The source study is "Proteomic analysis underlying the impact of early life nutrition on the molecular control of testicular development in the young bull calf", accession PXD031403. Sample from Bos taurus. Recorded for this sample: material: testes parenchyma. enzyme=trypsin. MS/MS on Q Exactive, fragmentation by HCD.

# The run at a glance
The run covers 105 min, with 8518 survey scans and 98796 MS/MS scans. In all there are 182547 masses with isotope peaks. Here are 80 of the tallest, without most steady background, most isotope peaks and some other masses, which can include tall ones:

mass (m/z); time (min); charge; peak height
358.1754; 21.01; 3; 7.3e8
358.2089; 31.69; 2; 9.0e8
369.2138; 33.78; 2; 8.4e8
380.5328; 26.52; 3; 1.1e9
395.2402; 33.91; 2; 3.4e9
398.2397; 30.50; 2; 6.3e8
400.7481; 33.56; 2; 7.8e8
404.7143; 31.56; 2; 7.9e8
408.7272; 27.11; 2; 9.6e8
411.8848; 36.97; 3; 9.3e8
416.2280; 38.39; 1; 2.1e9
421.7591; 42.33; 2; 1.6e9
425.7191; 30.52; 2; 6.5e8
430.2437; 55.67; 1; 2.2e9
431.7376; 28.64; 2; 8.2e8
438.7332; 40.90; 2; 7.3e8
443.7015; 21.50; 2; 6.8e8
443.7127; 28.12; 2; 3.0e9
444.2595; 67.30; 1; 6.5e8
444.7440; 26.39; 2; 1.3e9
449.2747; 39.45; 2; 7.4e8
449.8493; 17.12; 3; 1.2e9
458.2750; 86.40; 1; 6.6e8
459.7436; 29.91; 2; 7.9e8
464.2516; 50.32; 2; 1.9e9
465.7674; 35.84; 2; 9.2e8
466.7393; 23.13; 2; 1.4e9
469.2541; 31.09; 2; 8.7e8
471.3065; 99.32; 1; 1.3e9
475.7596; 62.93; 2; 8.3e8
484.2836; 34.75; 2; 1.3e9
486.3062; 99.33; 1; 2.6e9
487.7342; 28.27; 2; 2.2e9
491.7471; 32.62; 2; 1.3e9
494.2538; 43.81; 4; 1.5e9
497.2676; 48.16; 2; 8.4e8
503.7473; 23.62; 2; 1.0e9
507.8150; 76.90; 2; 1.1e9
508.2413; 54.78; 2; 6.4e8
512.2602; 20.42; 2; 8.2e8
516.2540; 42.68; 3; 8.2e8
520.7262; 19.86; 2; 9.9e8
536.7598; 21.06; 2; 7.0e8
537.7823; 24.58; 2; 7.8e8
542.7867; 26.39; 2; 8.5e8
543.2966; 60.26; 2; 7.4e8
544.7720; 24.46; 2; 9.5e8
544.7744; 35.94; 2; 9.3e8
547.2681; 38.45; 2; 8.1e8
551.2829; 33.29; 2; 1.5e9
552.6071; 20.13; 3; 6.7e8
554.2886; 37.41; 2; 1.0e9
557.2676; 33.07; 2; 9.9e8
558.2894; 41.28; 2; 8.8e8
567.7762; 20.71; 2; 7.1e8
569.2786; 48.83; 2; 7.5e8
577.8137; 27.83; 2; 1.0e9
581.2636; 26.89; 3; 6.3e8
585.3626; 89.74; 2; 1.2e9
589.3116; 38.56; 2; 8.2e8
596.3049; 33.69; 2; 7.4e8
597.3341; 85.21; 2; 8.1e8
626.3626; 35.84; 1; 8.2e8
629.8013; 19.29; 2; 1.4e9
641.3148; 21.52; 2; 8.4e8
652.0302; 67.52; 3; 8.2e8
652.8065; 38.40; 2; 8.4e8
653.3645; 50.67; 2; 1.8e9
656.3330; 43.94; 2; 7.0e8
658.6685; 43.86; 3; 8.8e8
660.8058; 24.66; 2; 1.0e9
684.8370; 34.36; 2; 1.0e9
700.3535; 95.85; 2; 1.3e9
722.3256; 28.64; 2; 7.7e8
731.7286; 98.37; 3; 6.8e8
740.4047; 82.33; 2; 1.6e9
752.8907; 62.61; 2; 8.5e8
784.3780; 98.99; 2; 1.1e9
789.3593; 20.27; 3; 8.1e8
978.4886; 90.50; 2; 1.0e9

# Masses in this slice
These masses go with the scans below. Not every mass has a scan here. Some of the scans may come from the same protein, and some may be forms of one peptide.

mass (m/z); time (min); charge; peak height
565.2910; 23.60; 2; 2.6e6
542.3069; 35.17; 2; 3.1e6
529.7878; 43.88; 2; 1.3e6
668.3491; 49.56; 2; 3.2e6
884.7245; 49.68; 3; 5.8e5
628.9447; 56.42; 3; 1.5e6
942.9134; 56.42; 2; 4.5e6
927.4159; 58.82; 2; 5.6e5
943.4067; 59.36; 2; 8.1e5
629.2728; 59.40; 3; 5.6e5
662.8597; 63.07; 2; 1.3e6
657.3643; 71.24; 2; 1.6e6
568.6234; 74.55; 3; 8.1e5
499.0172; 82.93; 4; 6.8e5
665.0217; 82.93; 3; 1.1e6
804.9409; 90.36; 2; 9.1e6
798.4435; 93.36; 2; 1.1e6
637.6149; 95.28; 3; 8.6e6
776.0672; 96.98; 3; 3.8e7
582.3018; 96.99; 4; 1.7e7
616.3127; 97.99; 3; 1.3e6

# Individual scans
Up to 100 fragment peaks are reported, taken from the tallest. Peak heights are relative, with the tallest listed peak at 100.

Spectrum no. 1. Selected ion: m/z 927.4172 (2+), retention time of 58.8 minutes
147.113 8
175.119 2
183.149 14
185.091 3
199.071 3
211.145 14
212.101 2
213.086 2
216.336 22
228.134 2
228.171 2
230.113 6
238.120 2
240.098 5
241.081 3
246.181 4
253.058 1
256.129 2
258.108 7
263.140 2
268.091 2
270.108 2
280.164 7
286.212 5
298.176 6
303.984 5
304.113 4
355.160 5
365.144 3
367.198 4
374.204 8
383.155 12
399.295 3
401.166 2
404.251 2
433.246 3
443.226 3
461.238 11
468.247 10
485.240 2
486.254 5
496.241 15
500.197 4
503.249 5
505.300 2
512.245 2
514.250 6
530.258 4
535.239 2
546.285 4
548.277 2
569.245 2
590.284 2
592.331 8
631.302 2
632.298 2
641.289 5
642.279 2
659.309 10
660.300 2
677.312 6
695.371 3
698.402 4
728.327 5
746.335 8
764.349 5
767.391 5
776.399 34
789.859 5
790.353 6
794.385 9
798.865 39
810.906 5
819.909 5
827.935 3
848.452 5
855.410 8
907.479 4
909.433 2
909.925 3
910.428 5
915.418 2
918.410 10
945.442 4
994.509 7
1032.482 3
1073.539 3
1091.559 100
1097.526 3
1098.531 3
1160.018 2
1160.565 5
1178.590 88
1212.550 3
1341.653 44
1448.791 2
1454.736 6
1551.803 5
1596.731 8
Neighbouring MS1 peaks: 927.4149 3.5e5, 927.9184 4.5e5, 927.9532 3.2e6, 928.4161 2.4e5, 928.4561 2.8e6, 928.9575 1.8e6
Match: QEPGTEDEIC[Carbamidomethyl]SFSGAVK, probability 99%
Source protein: E3 ubiquitin-protein ligase TRIM33 (TRIM33, A0A3Q1LXW0)
Fragment assignments:
m/z 147.113: y1 +K
m/z 246.181: y2 +V
m/z 695.371: y7
m/z 855.410: y8 +C[Carbamidomethyl]
m/z 1097.526: y10 +EI
m/z 1212.550: y11 +D
m/z 1596.731: y15
m/z 798.865: y15++
m/z 258.108: b2 +QE
m/z 355.160: b3 +P
m/z 642.279: b6 +GTE
m/z 228.171: y2-H2O
m/z 789.859: y15-H2O++
m/z 790.353: y15-NH3++
m/z 240.098: b2-H2O
m/z 241.081: b2-NH3
m/z 230.113: a2
m/z 918.410: parent-H2O++
m/z 1098.531: y10 13C
Likely interfering peptide: ESSPLYSPSLSDSTSAVK, 2+, precursor 927.95. Ions: b3 304.113, b4 401.166, y4 404.251, y5 505.300, b5 514.250, y6 592.331, b6 677.312, b7 764.349, y8 794.385, y9 907.479, y10 994.509, y11 1091.559, y12 1178.590, y13 1341.653, y14 1454.736

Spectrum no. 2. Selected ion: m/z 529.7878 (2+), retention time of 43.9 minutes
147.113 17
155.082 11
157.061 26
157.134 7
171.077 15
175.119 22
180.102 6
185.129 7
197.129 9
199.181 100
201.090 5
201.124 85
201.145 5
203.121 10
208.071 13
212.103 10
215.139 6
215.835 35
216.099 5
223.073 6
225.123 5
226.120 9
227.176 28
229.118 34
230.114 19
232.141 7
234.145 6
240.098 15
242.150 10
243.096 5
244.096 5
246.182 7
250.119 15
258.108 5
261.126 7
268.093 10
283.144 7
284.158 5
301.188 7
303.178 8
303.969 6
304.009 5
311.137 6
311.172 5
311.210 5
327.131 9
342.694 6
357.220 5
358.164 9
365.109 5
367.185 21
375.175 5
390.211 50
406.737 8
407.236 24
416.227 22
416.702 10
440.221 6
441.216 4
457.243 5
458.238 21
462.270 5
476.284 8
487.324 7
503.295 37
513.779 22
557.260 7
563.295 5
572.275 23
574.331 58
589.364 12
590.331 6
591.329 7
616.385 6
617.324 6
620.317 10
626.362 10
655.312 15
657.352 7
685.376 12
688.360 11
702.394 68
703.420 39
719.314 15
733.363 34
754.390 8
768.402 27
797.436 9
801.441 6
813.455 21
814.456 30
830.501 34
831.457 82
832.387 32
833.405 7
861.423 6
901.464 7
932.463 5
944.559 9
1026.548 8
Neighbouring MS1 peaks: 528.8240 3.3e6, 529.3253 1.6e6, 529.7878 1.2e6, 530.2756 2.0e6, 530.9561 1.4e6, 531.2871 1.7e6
Match: LILM[Oxidation]NPEGR, probability 99%
Source protein: protein-tyrosine-phosphatase (PTPRM, E1BPU9)
Fragment assignments:
m/z 175.119: y1 +R
m/z 232.141: y2 +G
m/z 458.238: y4 +PE
m/z 572.275: y5 +N
m/z 719.314: y6 +M[Oxidation]
m/z 416.702: y7++ +L
m/z 227.176: b2 +LI
m/z 440.221: y4-H2O
m/z 655.312: y6-CH4SO
m/z 768.402: y7-CH4SO
m/z 199.181: a2

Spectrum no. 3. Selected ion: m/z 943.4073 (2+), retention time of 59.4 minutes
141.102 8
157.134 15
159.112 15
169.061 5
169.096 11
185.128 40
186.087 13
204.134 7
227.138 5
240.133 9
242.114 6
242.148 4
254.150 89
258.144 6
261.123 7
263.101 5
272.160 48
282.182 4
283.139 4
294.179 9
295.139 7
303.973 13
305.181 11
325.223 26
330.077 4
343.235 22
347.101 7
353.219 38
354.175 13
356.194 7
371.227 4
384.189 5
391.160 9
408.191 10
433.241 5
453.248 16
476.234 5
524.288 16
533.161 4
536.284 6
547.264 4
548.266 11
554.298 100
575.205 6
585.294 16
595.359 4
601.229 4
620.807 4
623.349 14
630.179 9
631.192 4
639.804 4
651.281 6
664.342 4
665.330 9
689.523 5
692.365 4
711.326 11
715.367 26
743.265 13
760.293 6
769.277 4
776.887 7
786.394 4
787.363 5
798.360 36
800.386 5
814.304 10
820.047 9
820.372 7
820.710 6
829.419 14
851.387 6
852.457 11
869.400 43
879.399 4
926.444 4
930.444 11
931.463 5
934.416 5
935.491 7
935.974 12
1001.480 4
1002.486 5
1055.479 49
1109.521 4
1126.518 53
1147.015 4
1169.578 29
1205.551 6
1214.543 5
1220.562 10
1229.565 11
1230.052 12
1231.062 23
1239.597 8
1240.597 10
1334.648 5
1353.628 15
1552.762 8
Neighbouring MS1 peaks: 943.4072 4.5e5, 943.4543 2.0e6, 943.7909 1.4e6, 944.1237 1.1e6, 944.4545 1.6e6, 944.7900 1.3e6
Match: GQ[Deamidated]C[Carbamidomethyl]GENLAWASYDQTGK, probability 95%
Source protein: Golgi-associated plant pathogenesis-related protein 1 (GLIPR2, A0AAA9S0R6)
Fragment assignments:
m/z 204.134: y2 +GK
m/z 305.181: y3 +T
m/z 433.241: y4 +Q
m/z 548.266: y5 +D
m/z 711.326: y6 +Y
m/z 798.360: y7 +S
m/z 869.400: y8 +A
m/z 1055.479: y9 +W
m/z 1126.518: y10 +A
m/z 1239.597: y11 +L
m/z 1353.628: y12 +N
m/z 347.101: b3 +GQ[Deamidated]C[Carbamidomethyl]
m/z 533.161: b5 +GE
m/z 760.293: b7 +NL
m/z 851.387: y8-H2O
m/z 169.061: b2-H2O
m/z 330.077: b3-NH3
m/z 630.179: b6-NH3
m/z 743.265: b7-NH3
m/z 814.304: b8-NH3
m/z 1240.597: y11 13C

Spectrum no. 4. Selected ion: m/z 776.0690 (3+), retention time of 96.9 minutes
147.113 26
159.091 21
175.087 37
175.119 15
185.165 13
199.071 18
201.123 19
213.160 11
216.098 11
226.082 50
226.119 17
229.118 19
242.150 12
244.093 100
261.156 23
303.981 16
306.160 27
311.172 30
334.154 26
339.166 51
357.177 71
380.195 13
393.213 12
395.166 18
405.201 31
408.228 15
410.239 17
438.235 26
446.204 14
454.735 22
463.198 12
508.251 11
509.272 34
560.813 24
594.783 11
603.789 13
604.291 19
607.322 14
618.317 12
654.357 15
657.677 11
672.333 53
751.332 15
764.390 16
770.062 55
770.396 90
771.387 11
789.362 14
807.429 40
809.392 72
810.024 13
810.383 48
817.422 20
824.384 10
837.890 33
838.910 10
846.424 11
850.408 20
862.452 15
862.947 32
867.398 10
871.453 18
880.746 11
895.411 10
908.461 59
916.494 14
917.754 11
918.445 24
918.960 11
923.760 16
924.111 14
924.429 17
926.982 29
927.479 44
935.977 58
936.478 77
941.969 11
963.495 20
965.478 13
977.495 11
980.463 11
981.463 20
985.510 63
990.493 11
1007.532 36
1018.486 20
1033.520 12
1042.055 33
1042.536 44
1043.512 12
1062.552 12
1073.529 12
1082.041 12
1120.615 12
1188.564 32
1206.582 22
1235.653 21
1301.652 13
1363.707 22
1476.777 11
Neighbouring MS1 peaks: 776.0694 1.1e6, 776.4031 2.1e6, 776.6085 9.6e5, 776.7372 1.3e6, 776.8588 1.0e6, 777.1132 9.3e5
Match: ENLVEQHIQDIVVHYTFNK, probability 99%
Source protein: Dolichyl-diphosphooligosaccharide--protein glycosyltransferase subunit 1 (RPN1, A0AAA9TFB6)
Fragment assignments:
m/z 147.113: y1 +K
m/z 261.156: y2 +N
m/z 408.228: y3 +F
m/z 509.272: y4 +T
m/z 672.333: y5 +Y
m/z 809.392: y6 +H
m/z 405.201: y6++
m/z 908.461: y7 +V
m/z 454.735: y7++
m/z 1007.532: y8 +V
m/z 1120.615: y9 +I
m/z 560.813: y9++
m/z 1235.653: y10 +D
m/z 618.317: y10++
m/z 1363.707: y11 +Q
m/z 1476.777: y12 +I
m/z 807.429: y13++ +H
m/z 871.453: y14++ +Q
m/z 935.977: y15++ +E
m/z 985.510: y16++ +V
m/z 1042.055: y17++ +L
m/z 244.093: b2 +EN
m/z 357.177: b3 +L
m/z 850.408: b7
m/z 963.495: b8 +I
m/z 1206.582: b10 +QD
m/z 603.789: b10++
m/z 1033.520: b17++
m/z 990.493: y8-NH3
m/z 862.452: y14-H2O++
m/z 862.947: y14-NH3++
m/z 926.982: y15-H2O++
m/z 226.082: b2-H2O
m/z 339.166: b3-H2O
m/z 438.235: b4-H2O
m/z 1073.529: b9-H2O
m/z 1188.564: b10-H2O
m/z 594.783: b10-H2O++
m/z 1301.652: b11-H2O
m/z 1082.041: b18-NH3++
m/z 216.098: a2
m/z 770.062: parent-H2O+++
m/z 770.396: parent-NH3+++
m/z 185.165: int(LV-CO)
m/z 201.123: int(VE-CO)
m/z 213.160: int(LV)
m/z 229.118: int(VE)
m/z 242.150: int(IQ)
m/z 395.166: int(EQH)
m/z 508.251: int(EQHI)
m/z 604.291: b10++ 13C
m/z 927.479: y15-H2O++ 13C
m/z 936.478: y15++ 13C

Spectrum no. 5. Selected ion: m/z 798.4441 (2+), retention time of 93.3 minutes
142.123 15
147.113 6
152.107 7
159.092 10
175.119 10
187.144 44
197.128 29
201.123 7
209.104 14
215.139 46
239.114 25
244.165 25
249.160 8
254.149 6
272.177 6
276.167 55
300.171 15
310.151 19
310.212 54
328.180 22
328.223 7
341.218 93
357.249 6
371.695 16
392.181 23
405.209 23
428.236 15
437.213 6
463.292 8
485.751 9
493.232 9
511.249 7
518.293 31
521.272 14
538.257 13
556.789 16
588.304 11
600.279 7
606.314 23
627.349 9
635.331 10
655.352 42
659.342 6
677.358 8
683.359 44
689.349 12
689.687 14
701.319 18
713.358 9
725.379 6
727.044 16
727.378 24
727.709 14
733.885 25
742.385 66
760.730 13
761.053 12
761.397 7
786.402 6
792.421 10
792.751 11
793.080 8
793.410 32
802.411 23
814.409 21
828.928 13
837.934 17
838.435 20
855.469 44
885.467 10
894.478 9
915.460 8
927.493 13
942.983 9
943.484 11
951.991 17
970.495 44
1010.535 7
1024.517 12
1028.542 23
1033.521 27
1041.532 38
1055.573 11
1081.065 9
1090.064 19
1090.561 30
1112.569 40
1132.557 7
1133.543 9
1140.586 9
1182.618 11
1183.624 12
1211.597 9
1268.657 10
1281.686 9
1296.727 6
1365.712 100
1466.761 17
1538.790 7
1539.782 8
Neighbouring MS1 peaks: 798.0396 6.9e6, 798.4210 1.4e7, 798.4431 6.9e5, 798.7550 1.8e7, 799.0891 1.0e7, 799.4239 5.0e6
Match: LWLQGIDVQDAPLK, probability 90%
Source protein: protein-tyrosine-phosphatase (PTPRM, E1BPU9)
Fragment assignments:
m/z 147.113: y1 +K
m/z 357.249: y3 +PL
m/z 885.467: y8
m/z 1055.573: y10 +GI
m/z 1183.624: y11 +Q
m/z 1296.727: y12 +L
m/z 300.171: b2 +LW
m/z 272.177: a2
m/z 159.092: imm W
Likely interfering peptide: LTLYDIAHTPGVAADLSHIETR, 3+, precursor 798.42. Ions: y1 175.119, b2 215.139, y2 276.167, b3 328.223, y3 405.209, y4 518.293, b5 606.314, y5 655.352, y6 742.385, y7 855.469, b8 927.493, y8 970.495, b9 1028.542, y9 1041.532, y10 1112.569, b11 1182.618, y12 1268.657, b12 1281.686, y13 1365.712, y14 1466.761, b15 1538.790

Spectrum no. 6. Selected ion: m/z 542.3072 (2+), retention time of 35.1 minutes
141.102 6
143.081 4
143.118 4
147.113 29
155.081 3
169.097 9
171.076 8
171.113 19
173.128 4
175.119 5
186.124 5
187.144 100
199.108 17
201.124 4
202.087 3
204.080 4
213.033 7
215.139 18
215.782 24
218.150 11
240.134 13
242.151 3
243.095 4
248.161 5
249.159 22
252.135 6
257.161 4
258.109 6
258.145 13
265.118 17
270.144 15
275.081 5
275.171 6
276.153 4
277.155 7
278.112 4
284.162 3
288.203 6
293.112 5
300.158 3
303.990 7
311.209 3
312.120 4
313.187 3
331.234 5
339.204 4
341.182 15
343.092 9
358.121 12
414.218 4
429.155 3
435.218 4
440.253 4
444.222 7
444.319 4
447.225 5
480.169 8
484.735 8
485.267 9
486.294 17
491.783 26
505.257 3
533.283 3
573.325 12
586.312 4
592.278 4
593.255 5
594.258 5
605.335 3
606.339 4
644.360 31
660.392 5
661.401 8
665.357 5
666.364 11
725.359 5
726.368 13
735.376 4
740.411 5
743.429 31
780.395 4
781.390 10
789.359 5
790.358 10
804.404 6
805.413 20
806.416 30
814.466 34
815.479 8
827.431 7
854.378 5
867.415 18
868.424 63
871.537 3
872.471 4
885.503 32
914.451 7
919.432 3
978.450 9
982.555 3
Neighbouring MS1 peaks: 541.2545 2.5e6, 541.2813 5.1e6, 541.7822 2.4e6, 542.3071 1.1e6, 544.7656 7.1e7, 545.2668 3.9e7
Match: TPAAVAAP[Oxidation]IEK, probability 35%
Source protein: CAP-Gly domain containing linker protein 1 (CLIP1, A0A3Q1MMB2), if the peptide is right
Fragment assignments:
m/z 147.113: y1 +K
m/z 276.153: y2 +E
m/z 573.325: y5 +AP[Oxidation]I
m/z 644.360: y6 +A
m/z 743.429: y7 +V
m/z 814.466: y8 +A
m/z 885.503: y9 +A
m/z 982.555: y10 +P
m/z 491.783: y10++
m/z 199.108: b2 +TP
m/z 270.144: b3 +A
m/z 341.182: b4 +A
m/z 440.253: b5 +V
m/z 258.145: y2-H2O
m/z 252.135: b3-H2O
m/z 171.113: a2
m/z 242.151: a3
m/z 313.187: a4
m/z 240.134: int(PAA)
m/z 339.204: int(PAAV)

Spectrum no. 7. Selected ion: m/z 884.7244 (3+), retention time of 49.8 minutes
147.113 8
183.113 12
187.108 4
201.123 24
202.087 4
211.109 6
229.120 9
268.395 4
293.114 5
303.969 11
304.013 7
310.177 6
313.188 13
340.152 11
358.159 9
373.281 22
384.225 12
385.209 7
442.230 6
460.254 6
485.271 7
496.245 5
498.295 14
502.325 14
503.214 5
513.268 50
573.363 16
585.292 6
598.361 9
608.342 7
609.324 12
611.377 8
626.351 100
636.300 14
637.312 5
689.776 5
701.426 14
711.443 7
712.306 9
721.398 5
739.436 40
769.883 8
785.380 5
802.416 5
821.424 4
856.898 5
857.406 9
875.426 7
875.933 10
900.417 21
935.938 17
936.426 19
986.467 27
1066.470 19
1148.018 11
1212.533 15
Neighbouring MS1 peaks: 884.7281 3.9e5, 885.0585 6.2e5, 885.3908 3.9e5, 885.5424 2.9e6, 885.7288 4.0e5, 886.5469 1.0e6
Match: EVEYC[Carbamidomethyl]TASGSWSDRQPVDSTSYK, probability 90%
Source protein: protein-tyrosine-phosphatase (PTPRM, E1BPU9)
Fragment assignments:
m/z 147.113: y1 +K
m/z 310.177: y2 +Y
m/z 585.292: y5 +STS
m/z 856.898: y15++
m/z 900.417: y16++ +S
m/z 935.938: y17++ +A
m/z 986.467: y18++ +T
m/z 1066.470: y19++ +C[Carbamidomethyl]
m/z 1148.018: y20++ +Y
m/z 1212.533: y21++ +E
m/z 229.120: b2 +EV
m/z 358.159: b3 +E
m/z 211.109: b2-H2O
m/z 340.152: b3-H2O
m/z 503.214: b4-H2O
m/z 201.123: a2
m/z 857.406: y15++ 13C

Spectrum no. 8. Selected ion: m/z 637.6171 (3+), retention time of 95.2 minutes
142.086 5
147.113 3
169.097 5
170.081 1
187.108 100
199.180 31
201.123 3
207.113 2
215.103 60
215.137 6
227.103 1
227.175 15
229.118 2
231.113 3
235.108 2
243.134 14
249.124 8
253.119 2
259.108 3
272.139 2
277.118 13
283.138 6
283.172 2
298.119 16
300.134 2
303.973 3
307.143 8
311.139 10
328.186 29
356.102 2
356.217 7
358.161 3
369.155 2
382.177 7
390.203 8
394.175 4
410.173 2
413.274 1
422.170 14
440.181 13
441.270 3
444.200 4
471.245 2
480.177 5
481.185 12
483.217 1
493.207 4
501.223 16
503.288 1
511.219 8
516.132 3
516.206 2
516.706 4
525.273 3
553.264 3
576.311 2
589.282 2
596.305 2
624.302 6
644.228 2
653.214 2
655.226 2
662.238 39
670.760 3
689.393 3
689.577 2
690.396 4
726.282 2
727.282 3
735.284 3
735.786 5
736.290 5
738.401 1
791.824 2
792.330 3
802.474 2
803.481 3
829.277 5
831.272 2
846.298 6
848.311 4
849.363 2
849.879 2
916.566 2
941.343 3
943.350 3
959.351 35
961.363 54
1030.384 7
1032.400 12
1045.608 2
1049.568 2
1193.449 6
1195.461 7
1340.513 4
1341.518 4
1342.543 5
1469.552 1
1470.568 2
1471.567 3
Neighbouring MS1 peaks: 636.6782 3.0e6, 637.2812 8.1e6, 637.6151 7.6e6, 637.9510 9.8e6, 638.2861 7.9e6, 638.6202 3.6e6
Match: DVILQDDDVEC[Carbamidomethyl]TMTEK, probability 85%
Source protein: a variant or close relative of Protein kinase C beta type (PRKCB, P05126)
Fragment assignments:
m/z 147.113: y1 +K
m/z 1470.568: y12
m/z 735.786: y12++
m/z 792.330: y13++ +L
m/z 215.103: b2 +DV
m/z 328.186: b3 +I
m/z 441.270: b4 +L
m/z 727.282: y12-NH3++
m/z 187.108: a2
m/z 413.274: a4
m/z 736.290: y12++ 13C
Likely interfering peptide: DLELLIQTATR, 2+, precursor 636.86. Ions: b2 229.118, b3 358.161, b4 471.245, y5 576.311, y6 689.393, y7 802.474

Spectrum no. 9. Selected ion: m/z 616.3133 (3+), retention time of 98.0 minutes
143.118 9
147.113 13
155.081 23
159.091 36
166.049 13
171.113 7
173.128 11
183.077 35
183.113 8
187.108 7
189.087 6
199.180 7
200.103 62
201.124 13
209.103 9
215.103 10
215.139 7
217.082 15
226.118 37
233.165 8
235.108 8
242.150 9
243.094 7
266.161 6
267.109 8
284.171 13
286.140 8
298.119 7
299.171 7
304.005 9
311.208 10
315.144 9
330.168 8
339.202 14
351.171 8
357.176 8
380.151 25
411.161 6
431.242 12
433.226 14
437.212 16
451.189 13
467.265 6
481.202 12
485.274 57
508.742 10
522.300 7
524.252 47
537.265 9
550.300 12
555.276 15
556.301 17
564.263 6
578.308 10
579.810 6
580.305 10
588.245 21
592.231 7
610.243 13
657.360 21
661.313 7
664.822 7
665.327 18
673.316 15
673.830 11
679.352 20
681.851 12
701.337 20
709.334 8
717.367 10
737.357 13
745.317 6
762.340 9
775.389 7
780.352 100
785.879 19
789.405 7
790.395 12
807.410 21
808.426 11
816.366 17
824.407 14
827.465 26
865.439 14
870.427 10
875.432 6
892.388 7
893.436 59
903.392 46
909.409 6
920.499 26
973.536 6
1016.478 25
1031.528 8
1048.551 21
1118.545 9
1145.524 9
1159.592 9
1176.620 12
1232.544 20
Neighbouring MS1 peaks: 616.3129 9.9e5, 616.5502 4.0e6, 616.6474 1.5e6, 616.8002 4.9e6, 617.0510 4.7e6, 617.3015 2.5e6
Match: AQVDAWQQLQTFFHK, probability 99%
Source protein: ACOT2 protein (ACOT2, A6QQA9)
Fragment assignments:
m/z 147.113: y1 +K
m/z 284.171: y2 +H
m/z 431.242: y3 +F
m/z 578.308: y4 +F
m/z 679.352: y5 +T
m/z 807.410: y6 +Q
m/z 920.499: y7 +L
m/z 1048.551: y8 +Q
m/z 1176.620: y9 +Q
m/z 681.851: y10++ +W
m/z 717.367: y11++ +A
m/z 824.407: y13++ +VD
m/z 200.103: b2 +AQ
m/z 299.171: b3 +V
m/z 266.161: y2-H2O
m/z 789.405: y6-H2O
m/z 790.395: y6-NH3
m/z 1031.528: y8-NH3
m/z 1159.592: y9-NH3
m/z 579.810: y9-H2O++
m/z 580.305: y9-NH3++
m/z 183.077: b2-NH3
m/z 909.409: b8-H2O
m/z 286.140: int(VDA)
m/z 524.252: int(QTFF)
m/z 159.091: imm W

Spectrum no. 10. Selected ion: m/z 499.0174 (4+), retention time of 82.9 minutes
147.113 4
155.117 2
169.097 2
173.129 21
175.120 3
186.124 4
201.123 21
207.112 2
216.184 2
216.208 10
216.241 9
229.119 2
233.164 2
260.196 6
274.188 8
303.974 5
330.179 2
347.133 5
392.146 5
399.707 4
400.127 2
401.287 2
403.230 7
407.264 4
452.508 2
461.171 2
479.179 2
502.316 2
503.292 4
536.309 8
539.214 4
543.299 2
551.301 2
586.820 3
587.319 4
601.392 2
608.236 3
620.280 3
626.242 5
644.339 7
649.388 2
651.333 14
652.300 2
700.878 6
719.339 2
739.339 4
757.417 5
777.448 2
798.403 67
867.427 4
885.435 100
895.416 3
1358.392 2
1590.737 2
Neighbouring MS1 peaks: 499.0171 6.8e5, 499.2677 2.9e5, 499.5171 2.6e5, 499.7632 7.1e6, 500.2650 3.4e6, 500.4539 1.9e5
Match: NVEHILDSLRNEGIEVR, probability 99%
Source protein: NAD kinase 2, mitochondrial (NADK2, A0A3Q1LR42)
Fragment assignments:
m/z 175.120: y1 +R
m/z 274.188: y2 +V
m/z 403.230: y3 +E
m/z 543.299: y9++
m/z 586.820: y10++ +S
m/z 644.339: y11++ +D
m/z 700.878: y12++ +L
m/z 757.417: y13++ +I
m/z 798.403: y7-H2O
m/z 399.707: y7-H2O++
m/z 186.124: a2
m/z 587.319: y10++ 13C
Likely interfering peptide: ISFDEFIK, 2+, precursor 499.76. Ions: y1 147.113, b2 201.123, y2 260.196, y3 407.264, y4 536.309, y5 651.333, y7 885.435

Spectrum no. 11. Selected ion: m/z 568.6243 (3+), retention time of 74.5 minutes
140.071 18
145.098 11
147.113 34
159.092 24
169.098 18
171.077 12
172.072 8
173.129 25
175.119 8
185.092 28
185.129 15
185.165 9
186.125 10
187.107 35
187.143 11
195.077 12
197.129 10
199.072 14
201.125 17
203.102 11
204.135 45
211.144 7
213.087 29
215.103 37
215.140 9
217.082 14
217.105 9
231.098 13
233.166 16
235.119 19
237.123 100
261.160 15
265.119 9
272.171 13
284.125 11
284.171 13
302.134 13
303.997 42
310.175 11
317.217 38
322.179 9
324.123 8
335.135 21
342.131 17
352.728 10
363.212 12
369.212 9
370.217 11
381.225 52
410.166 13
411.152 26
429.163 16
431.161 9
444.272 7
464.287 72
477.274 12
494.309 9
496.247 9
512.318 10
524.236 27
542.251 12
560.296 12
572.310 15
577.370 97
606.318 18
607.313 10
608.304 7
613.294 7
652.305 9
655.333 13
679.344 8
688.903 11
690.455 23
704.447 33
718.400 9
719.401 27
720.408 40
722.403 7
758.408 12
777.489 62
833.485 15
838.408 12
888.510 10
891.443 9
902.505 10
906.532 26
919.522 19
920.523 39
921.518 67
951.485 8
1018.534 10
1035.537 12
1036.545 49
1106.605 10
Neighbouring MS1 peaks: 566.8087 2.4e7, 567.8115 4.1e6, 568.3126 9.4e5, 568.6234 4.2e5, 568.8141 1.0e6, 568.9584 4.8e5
Match: TYNGYWNTPLLPHK, probability 99%
Source protein: protein-tyrosine-phosphatase (PTPRM, E1BPU9)
Fragment assignments:
m/z 147.113: y1 +K
m/z 284.171: y2 +H
m/z 381.225: y3 +P
m/z 494.309: y4 +L
m/z 704.447: y6 +PL
m/z 352.728: y6++
m/z 265.119: b2 +TY
m/z 363.212: y3-H2O
m/z 902.505: y8-NH3
m/z 237.123: a2
m/z 159.092: imm W

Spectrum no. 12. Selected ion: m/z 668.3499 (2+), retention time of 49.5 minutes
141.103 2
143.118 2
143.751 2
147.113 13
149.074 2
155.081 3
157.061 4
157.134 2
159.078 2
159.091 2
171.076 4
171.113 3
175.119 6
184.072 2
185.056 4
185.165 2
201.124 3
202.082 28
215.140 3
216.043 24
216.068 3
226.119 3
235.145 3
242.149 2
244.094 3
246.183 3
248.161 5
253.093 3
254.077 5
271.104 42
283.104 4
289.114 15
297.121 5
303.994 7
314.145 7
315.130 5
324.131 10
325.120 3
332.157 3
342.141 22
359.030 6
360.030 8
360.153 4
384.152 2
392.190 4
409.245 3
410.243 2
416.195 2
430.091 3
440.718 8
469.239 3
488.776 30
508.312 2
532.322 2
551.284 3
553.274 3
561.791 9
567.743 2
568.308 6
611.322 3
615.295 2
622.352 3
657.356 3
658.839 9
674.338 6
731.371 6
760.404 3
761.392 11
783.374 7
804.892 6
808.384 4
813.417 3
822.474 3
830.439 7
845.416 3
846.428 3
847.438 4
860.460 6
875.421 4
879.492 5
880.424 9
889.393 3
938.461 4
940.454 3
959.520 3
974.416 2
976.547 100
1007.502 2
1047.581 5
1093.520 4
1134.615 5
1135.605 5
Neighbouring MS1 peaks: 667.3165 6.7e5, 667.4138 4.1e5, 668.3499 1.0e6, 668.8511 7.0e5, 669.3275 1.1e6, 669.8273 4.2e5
Match: SNSAPGSLNVYVK, probability 99%
Source protein: protein-tyrosine-phosphatase (PTPRM, E1BPU9)
Fragment assignments:
m/z 147.113: y1 +K
m/z 246.183: y2 +V
m/z 409.245: y3 +Y
m/z 508.312: y4 +V
m/z 622.352: y5 +N
m/z 822.474: y7 +SL
m/z 879.492: y8 +G
m/z 976.547: y9 +P
m/z 488.776: y9++
m/z 1047.581: y10 +A
m/z 1134.615: y11 +S
m/z 202.082: b2 +SN
m/z 289.114: b3 +S
m/z 360.153: b4 +A
m/z 959.520: y9-NH3
m/z 184.072: b2-H2O
m/z 185.056: b2-NH3
m/z 271.104: b3-H2O
m/z 342.141: b4-H2O
m/z 332.157: a4
m/z 155.081: int(PG)
m/z 159.078: int(SA)
m/z 201.124: int(SL)
m/z 226.119: int(APG)
m/z 469.239: int(PGSLN)
m/z 568.308: int(PGSLNV)

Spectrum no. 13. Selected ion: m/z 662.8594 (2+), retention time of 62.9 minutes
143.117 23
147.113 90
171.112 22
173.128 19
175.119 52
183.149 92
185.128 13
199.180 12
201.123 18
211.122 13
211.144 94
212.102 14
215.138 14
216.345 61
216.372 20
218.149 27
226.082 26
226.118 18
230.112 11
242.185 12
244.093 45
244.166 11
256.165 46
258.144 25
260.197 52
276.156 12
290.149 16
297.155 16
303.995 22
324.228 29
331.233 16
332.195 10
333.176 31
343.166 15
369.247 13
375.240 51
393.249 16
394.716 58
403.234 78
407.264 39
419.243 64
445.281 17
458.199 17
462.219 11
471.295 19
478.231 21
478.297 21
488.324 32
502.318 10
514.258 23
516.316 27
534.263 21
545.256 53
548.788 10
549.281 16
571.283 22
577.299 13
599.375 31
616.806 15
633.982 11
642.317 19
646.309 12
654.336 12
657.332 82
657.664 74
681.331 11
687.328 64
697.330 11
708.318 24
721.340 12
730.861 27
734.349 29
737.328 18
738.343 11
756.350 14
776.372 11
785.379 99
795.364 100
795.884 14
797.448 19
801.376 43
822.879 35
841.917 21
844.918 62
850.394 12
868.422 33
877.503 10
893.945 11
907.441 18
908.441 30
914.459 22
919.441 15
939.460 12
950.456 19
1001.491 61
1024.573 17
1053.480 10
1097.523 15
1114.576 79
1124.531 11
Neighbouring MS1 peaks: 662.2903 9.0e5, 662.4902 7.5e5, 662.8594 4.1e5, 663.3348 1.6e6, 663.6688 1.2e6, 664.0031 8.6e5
Match: PLLSLNPQEDAK, probability 99%
Source protein: MKI67 FHA domain-interacting nucleolar phosphoprotein (NIFK, Q3SZM1)
Fragment assignments:
m/z 147.113: y1 +K
m/z 218.149: y2 +A
m/z 333.176: y3 +D
m/z 462.219: y4 +E
m/z 687.328: y6 +PQ
m/z 801.376: y7 +N
m/z 914.459: y8 +L
m/z 1001.491: y9 +S
m/z 1114.576: y10 +L
m/z 211.144: b2 +PL
m/z 324.228: b3 +L
m/z 201.123: y2-NH3
m/z 548.788: y10-H2O++
m/z 549.281: y10-NH3++
m/z 393.249: b4-H2O
m/z 183.149: a2
m/z 654.336: parent-NH3++

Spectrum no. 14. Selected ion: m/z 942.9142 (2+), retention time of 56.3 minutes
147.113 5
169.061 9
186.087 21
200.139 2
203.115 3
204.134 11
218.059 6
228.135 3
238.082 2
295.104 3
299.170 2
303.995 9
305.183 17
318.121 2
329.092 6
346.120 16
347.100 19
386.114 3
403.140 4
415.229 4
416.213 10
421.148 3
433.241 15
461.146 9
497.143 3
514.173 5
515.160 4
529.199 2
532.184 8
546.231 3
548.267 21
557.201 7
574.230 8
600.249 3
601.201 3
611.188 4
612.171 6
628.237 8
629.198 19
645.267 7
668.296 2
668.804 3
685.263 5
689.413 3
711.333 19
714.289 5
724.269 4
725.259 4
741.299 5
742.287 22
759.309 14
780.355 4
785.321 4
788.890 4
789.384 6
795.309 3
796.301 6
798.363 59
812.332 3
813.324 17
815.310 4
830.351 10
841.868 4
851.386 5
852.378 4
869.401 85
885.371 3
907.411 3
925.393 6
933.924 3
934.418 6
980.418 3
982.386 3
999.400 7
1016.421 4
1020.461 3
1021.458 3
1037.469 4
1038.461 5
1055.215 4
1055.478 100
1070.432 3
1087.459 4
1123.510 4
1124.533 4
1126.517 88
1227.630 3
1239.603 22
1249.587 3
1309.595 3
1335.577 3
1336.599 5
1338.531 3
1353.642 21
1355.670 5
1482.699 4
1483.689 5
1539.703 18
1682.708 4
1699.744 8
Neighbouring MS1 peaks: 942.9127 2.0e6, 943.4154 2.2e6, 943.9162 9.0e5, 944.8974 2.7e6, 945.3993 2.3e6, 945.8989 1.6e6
Against scan 3, this peptide measures about 0.99 Da lighter. The peaks in common include scan 3's y5, y6, y7, y8, y9, y10, y11 and y12. Shifted by that mass: that scan's b3 to 346.120, b5 to 532.184, b7 to 759.309.
Match: GQC[Carbamidomethyl]GENLAWASYDQTGK, probability 99%
Source protein: Golgi-associated plant pathogenesis-related protein 1 (GLIPR2, A0AAA9S0R6)
Fragment assignments:
m/z 147.113: y1 +K
m/z 204.134: y2 +G
m/z 305.183: y3 +T
m/z 433.241: y4 +Q
m/z 548.267: y5 +D
m/z 711.333: y6 +Y
m/z 798.363: y7 +S
m/z 869.401: y8 +A
m/z 1055.478: y9 +W
m/z 1126.517: y10 +A
m/z 1239.603: y11 +L
m/z 1353.642: y12 +N
m/z 1482.699: y13 +E
m/z 1539.703: y14 +G
m/z 1699.744: y15 +C[Carbamidomethyl]
m/z 186.087: b2 +GQ
m/z 346.120: b3 +C[Carbamidomethyl]
m/z 403.140: b4 +G
m/z 532.184: b5 +E
m/z 759.309: b7 +NL
m/z 830.351: b8 +A
m/z 1016.421: b9 +W
m/z 1087.459: b10 +A
m/z 415.229: y4-H2O
m/z 416.213: y4-NH3
m/z 780.355: y7-H2O
m/z 851.386: y8-H2O
m/z 852.378: y8-NH3
m/z 1037.469: y9-H2O
m/z 1038.461: y9-NH3
m/z 668.804: y12-NH3++
m/z 1682.708: y15-NH3
m/z 841.868: y15-NH3++
m/z 169.061: b2-NH3
m/z 329.092: b3-NH3
m/z 386.114: b4-NH3
m/z 514.173: b5-H2O
m/z 515.160: b5-NH3
m/z 629.198: b6-NH3
m/z 741.299: b7-H2O
m/z 742.287: b7-NH3
m/z 812.332: b8-H2O
m/z 813.324: b8-NH3
m/z 999.400: b9-NH3
m/z 1070.432: b10-NH3
m/z 318.121: a3
m/z 200.139: int(NL-CO)
m/z 218.059: int(C[Carbamidomethyl]G)
m/z 228.135: int(NL)
m/z 299.170: int(NLA)
m/z 347.100: int(C[Carbamidomethyl]GE)
m/z 461.146: int(C[Carbamidomethyl]GEN)

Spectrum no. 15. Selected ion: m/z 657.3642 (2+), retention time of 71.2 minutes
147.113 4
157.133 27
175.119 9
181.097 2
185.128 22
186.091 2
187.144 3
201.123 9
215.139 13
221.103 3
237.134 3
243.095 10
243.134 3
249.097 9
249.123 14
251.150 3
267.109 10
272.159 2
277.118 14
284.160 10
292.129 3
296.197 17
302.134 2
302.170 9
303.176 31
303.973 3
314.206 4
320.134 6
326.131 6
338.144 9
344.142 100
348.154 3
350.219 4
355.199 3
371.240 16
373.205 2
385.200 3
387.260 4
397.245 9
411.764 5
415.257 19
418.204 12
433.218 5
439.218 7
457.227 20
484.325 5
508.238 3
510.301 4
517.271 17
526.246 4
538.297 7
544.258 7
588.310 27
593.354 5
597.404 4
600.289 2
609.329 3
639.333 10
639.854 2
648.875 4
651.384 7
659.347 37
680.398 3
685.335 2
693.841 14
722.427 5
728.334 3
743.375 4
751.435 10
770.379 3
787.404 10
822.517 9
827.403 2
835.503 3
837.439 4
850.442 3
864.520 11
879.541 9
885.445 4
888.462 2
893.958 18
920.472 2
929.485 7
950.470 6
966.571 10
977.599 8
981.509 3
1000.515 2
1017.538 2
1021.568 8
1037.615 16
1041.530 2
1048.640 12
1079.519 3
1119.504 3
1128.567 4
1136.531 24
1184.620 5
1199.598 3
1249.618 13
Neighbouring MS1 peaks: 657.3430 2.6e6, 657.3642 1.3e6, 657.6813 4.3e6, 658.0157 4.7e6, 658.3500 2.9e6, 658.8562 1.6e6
Match: FEASGPQLLPVR, probability 90%
Source protein: NAD kinase 2, mitochondrial (NADK2, A0A3Q1LR42)
Fragment assignments:
m/z 175.119: y1 +R
m/z 371.240: y3 +PV
m/z 484.325: y4 +L
m/z 597.404: y5 +L
m/z 822.517: y7 +PQ
m/z 411.764: y7++
m/z 879.541: y8 +G
m/z 966.571: y9 +S
m/z 1037.615: y10 +A
m/z 277.118: b2 +FE
m/z 348.154: b3 +A
m/z 510.301: y10-H2O++
m/z 249.123: a2
Likely interfering peptide: LASTLVHLGEYQAAVDGAR, 3+, precursor 657.68. Ions: b2 185.128, b3 272.159, y3 303.176, y4 418.204, y5 517.271, y6 588.310, y7 659.347, y8 787.404, b8 835.503, y9 950.470, b10 1021.568, y11 1136.531, y12 1249.618

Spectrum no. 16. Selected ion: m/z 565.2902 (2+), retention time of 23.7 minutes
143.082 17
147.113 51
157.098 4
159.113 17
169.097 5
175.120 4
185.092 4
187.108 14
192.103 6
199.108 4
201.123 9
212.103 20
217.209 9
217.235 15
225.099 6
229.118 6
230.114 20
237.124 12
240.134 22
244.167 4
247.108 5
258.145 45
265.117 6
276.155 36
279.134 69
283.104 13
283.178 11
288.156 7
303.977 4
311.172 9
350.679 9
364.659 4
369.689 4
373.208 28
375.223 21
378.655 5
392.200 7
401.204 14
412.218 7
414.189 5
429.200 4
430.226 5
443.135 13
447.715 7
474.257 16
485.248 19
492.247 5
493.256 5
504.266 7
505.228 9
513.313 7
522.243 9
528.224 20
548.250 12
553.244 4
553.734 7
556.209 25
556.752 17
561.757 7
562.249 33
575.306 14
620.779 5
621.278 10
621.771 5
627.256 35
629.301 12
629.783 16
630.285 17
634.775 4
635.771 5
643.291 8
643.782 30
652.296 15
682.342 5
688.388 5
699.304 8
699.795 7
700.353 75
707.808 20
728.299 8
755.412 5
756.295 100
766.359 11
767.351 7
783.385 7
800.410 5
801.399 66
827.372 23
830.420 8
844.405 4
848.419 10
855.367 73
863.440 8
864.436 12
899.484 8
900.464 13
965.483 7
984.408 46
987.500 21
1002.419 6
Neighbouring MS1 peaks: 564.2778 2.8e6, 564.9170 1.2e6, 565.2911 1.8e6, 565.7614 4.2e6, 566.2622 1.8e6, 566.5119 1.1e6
Match: AASVTPETPEK, probability 99%
Source protein: MKI67 FHA domain-interacting nucleolar phosphoprotein (NIFK, Q3SZM1)
Fragment assignments:
m/z 147.113: y1 +K
m/z 276.155: y2 +E
m/z 373.208: y3 +P
m/z 474.257: y4 +T
m/z 700.353: y6 +PE
m/z 350.679: y6++
m/z 801.399: y7 +T
m/z 401.204: y7++
m/z 900.464: y8 +V
m/z 987.500: y9 +S
m/z 143.082: b2 +AA
m/z 230.114: b3 +S
m/z 430.226: b5 +VT
m/z 258.145: y2-H2O
m/z 682.342: y6-H2O
m/z 783.385: y7-H2O
m/z 392.200: y7-H2O++
m/z 485.248: y9-H2O++
m/z 212.103: b3-H2O
m/z 311.172: b4-H2O
m/z 412.218: b5-H2O
m/z 288.156: int(SVT)
m/z 429.200: int(TPET)

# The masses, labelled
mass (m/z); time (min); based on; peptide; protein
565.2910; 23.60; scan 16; AASVTPETPEK; NIFK
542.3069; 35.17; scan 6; TPAAVAAP[Oxidation]IEK (only a guess); CLIP1, if the peptide is right
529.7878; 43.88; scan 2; LILM[Oxidation]NPEGR; PTPRM
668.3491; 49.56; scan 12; SNSAPGSLNVYVK; PTPRM
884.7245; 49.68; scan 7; EVEYC[Carbamidomethyl]TASGSWSDRQPVDSTSYK; PTPRM
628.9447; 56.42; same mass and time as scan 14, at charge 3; GQC[Carbamidomethyl]GENLAWASYDQTGK; GLIPR2
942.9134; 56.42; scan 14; GQC[Carbamidomethyl]GENLAWASYDQTGK; GLIPR2
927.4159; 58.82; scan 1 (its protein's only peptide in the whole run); QEPGTEDEIC[Carbamidomethyl]SFSGAVK; TRIM33 (rests on one peptide)
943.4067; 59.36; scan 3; GQ[Deamidated]C[Carbamidomethyl]GENLAWASYDQTGK; GLIPR2
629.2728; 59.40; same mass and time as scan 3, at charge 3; GQ[Deamidated]C[Carbamidomethyl]GENLAWASYDQTGK; GLIPR2
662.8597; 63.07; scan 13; PLLSLNPQEDAK; NIFK
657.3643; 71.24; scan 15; FEASGPQLLPVR; NADK2
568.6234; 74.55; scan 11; TYNGYWNTPLLPHK; PTPRM
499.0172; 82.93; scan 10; NVEHILDSLRNEGIEVR; NADK2
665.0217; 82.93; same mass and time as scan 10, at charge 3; NVEHILDSLRNEGIEVR; NADK2
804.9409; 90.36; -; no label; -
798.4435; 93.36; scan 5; LWLQGIDVQDAPLK; PTPRM
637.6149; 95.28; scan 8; DVILQDDDVEC[Carbamidomethyl]TMTEK; a variant or close relative of PRKCB
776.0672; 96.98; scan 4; ENLVEQHIQDIVVHYTFNK; RPN1
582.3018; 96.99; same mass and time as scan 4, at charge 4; ENLVEQHIQDIVVHYTFNK; RPN1
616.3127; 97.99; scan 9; AQVDAWQQLQTFFHK; ACOT2

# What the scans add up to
- Scans 2, 5, 7, 11 and 12: 5 peptides of protein-tyrosine-phosphatase (PTPRM, E1BPU9). These scans cover residues 107-119, 218-231, 317-339, 459-467 and 683-696 of its 1468 residues.
- Scans 10 and 15: 2 peptides of NAD kinase 2, mitochondrial (NADK2, A0A3Q1LR42). These scans cover residues 212-228 and 353-364 of its 555 residues.
- Scans 13 and 16: 2 peptides of MKI67 FHA domain-interacting nucleolar phosphoprotein (NIFK, Q3SZM1). These scans cover residues 10-21 and 219-229 of its 296 residues.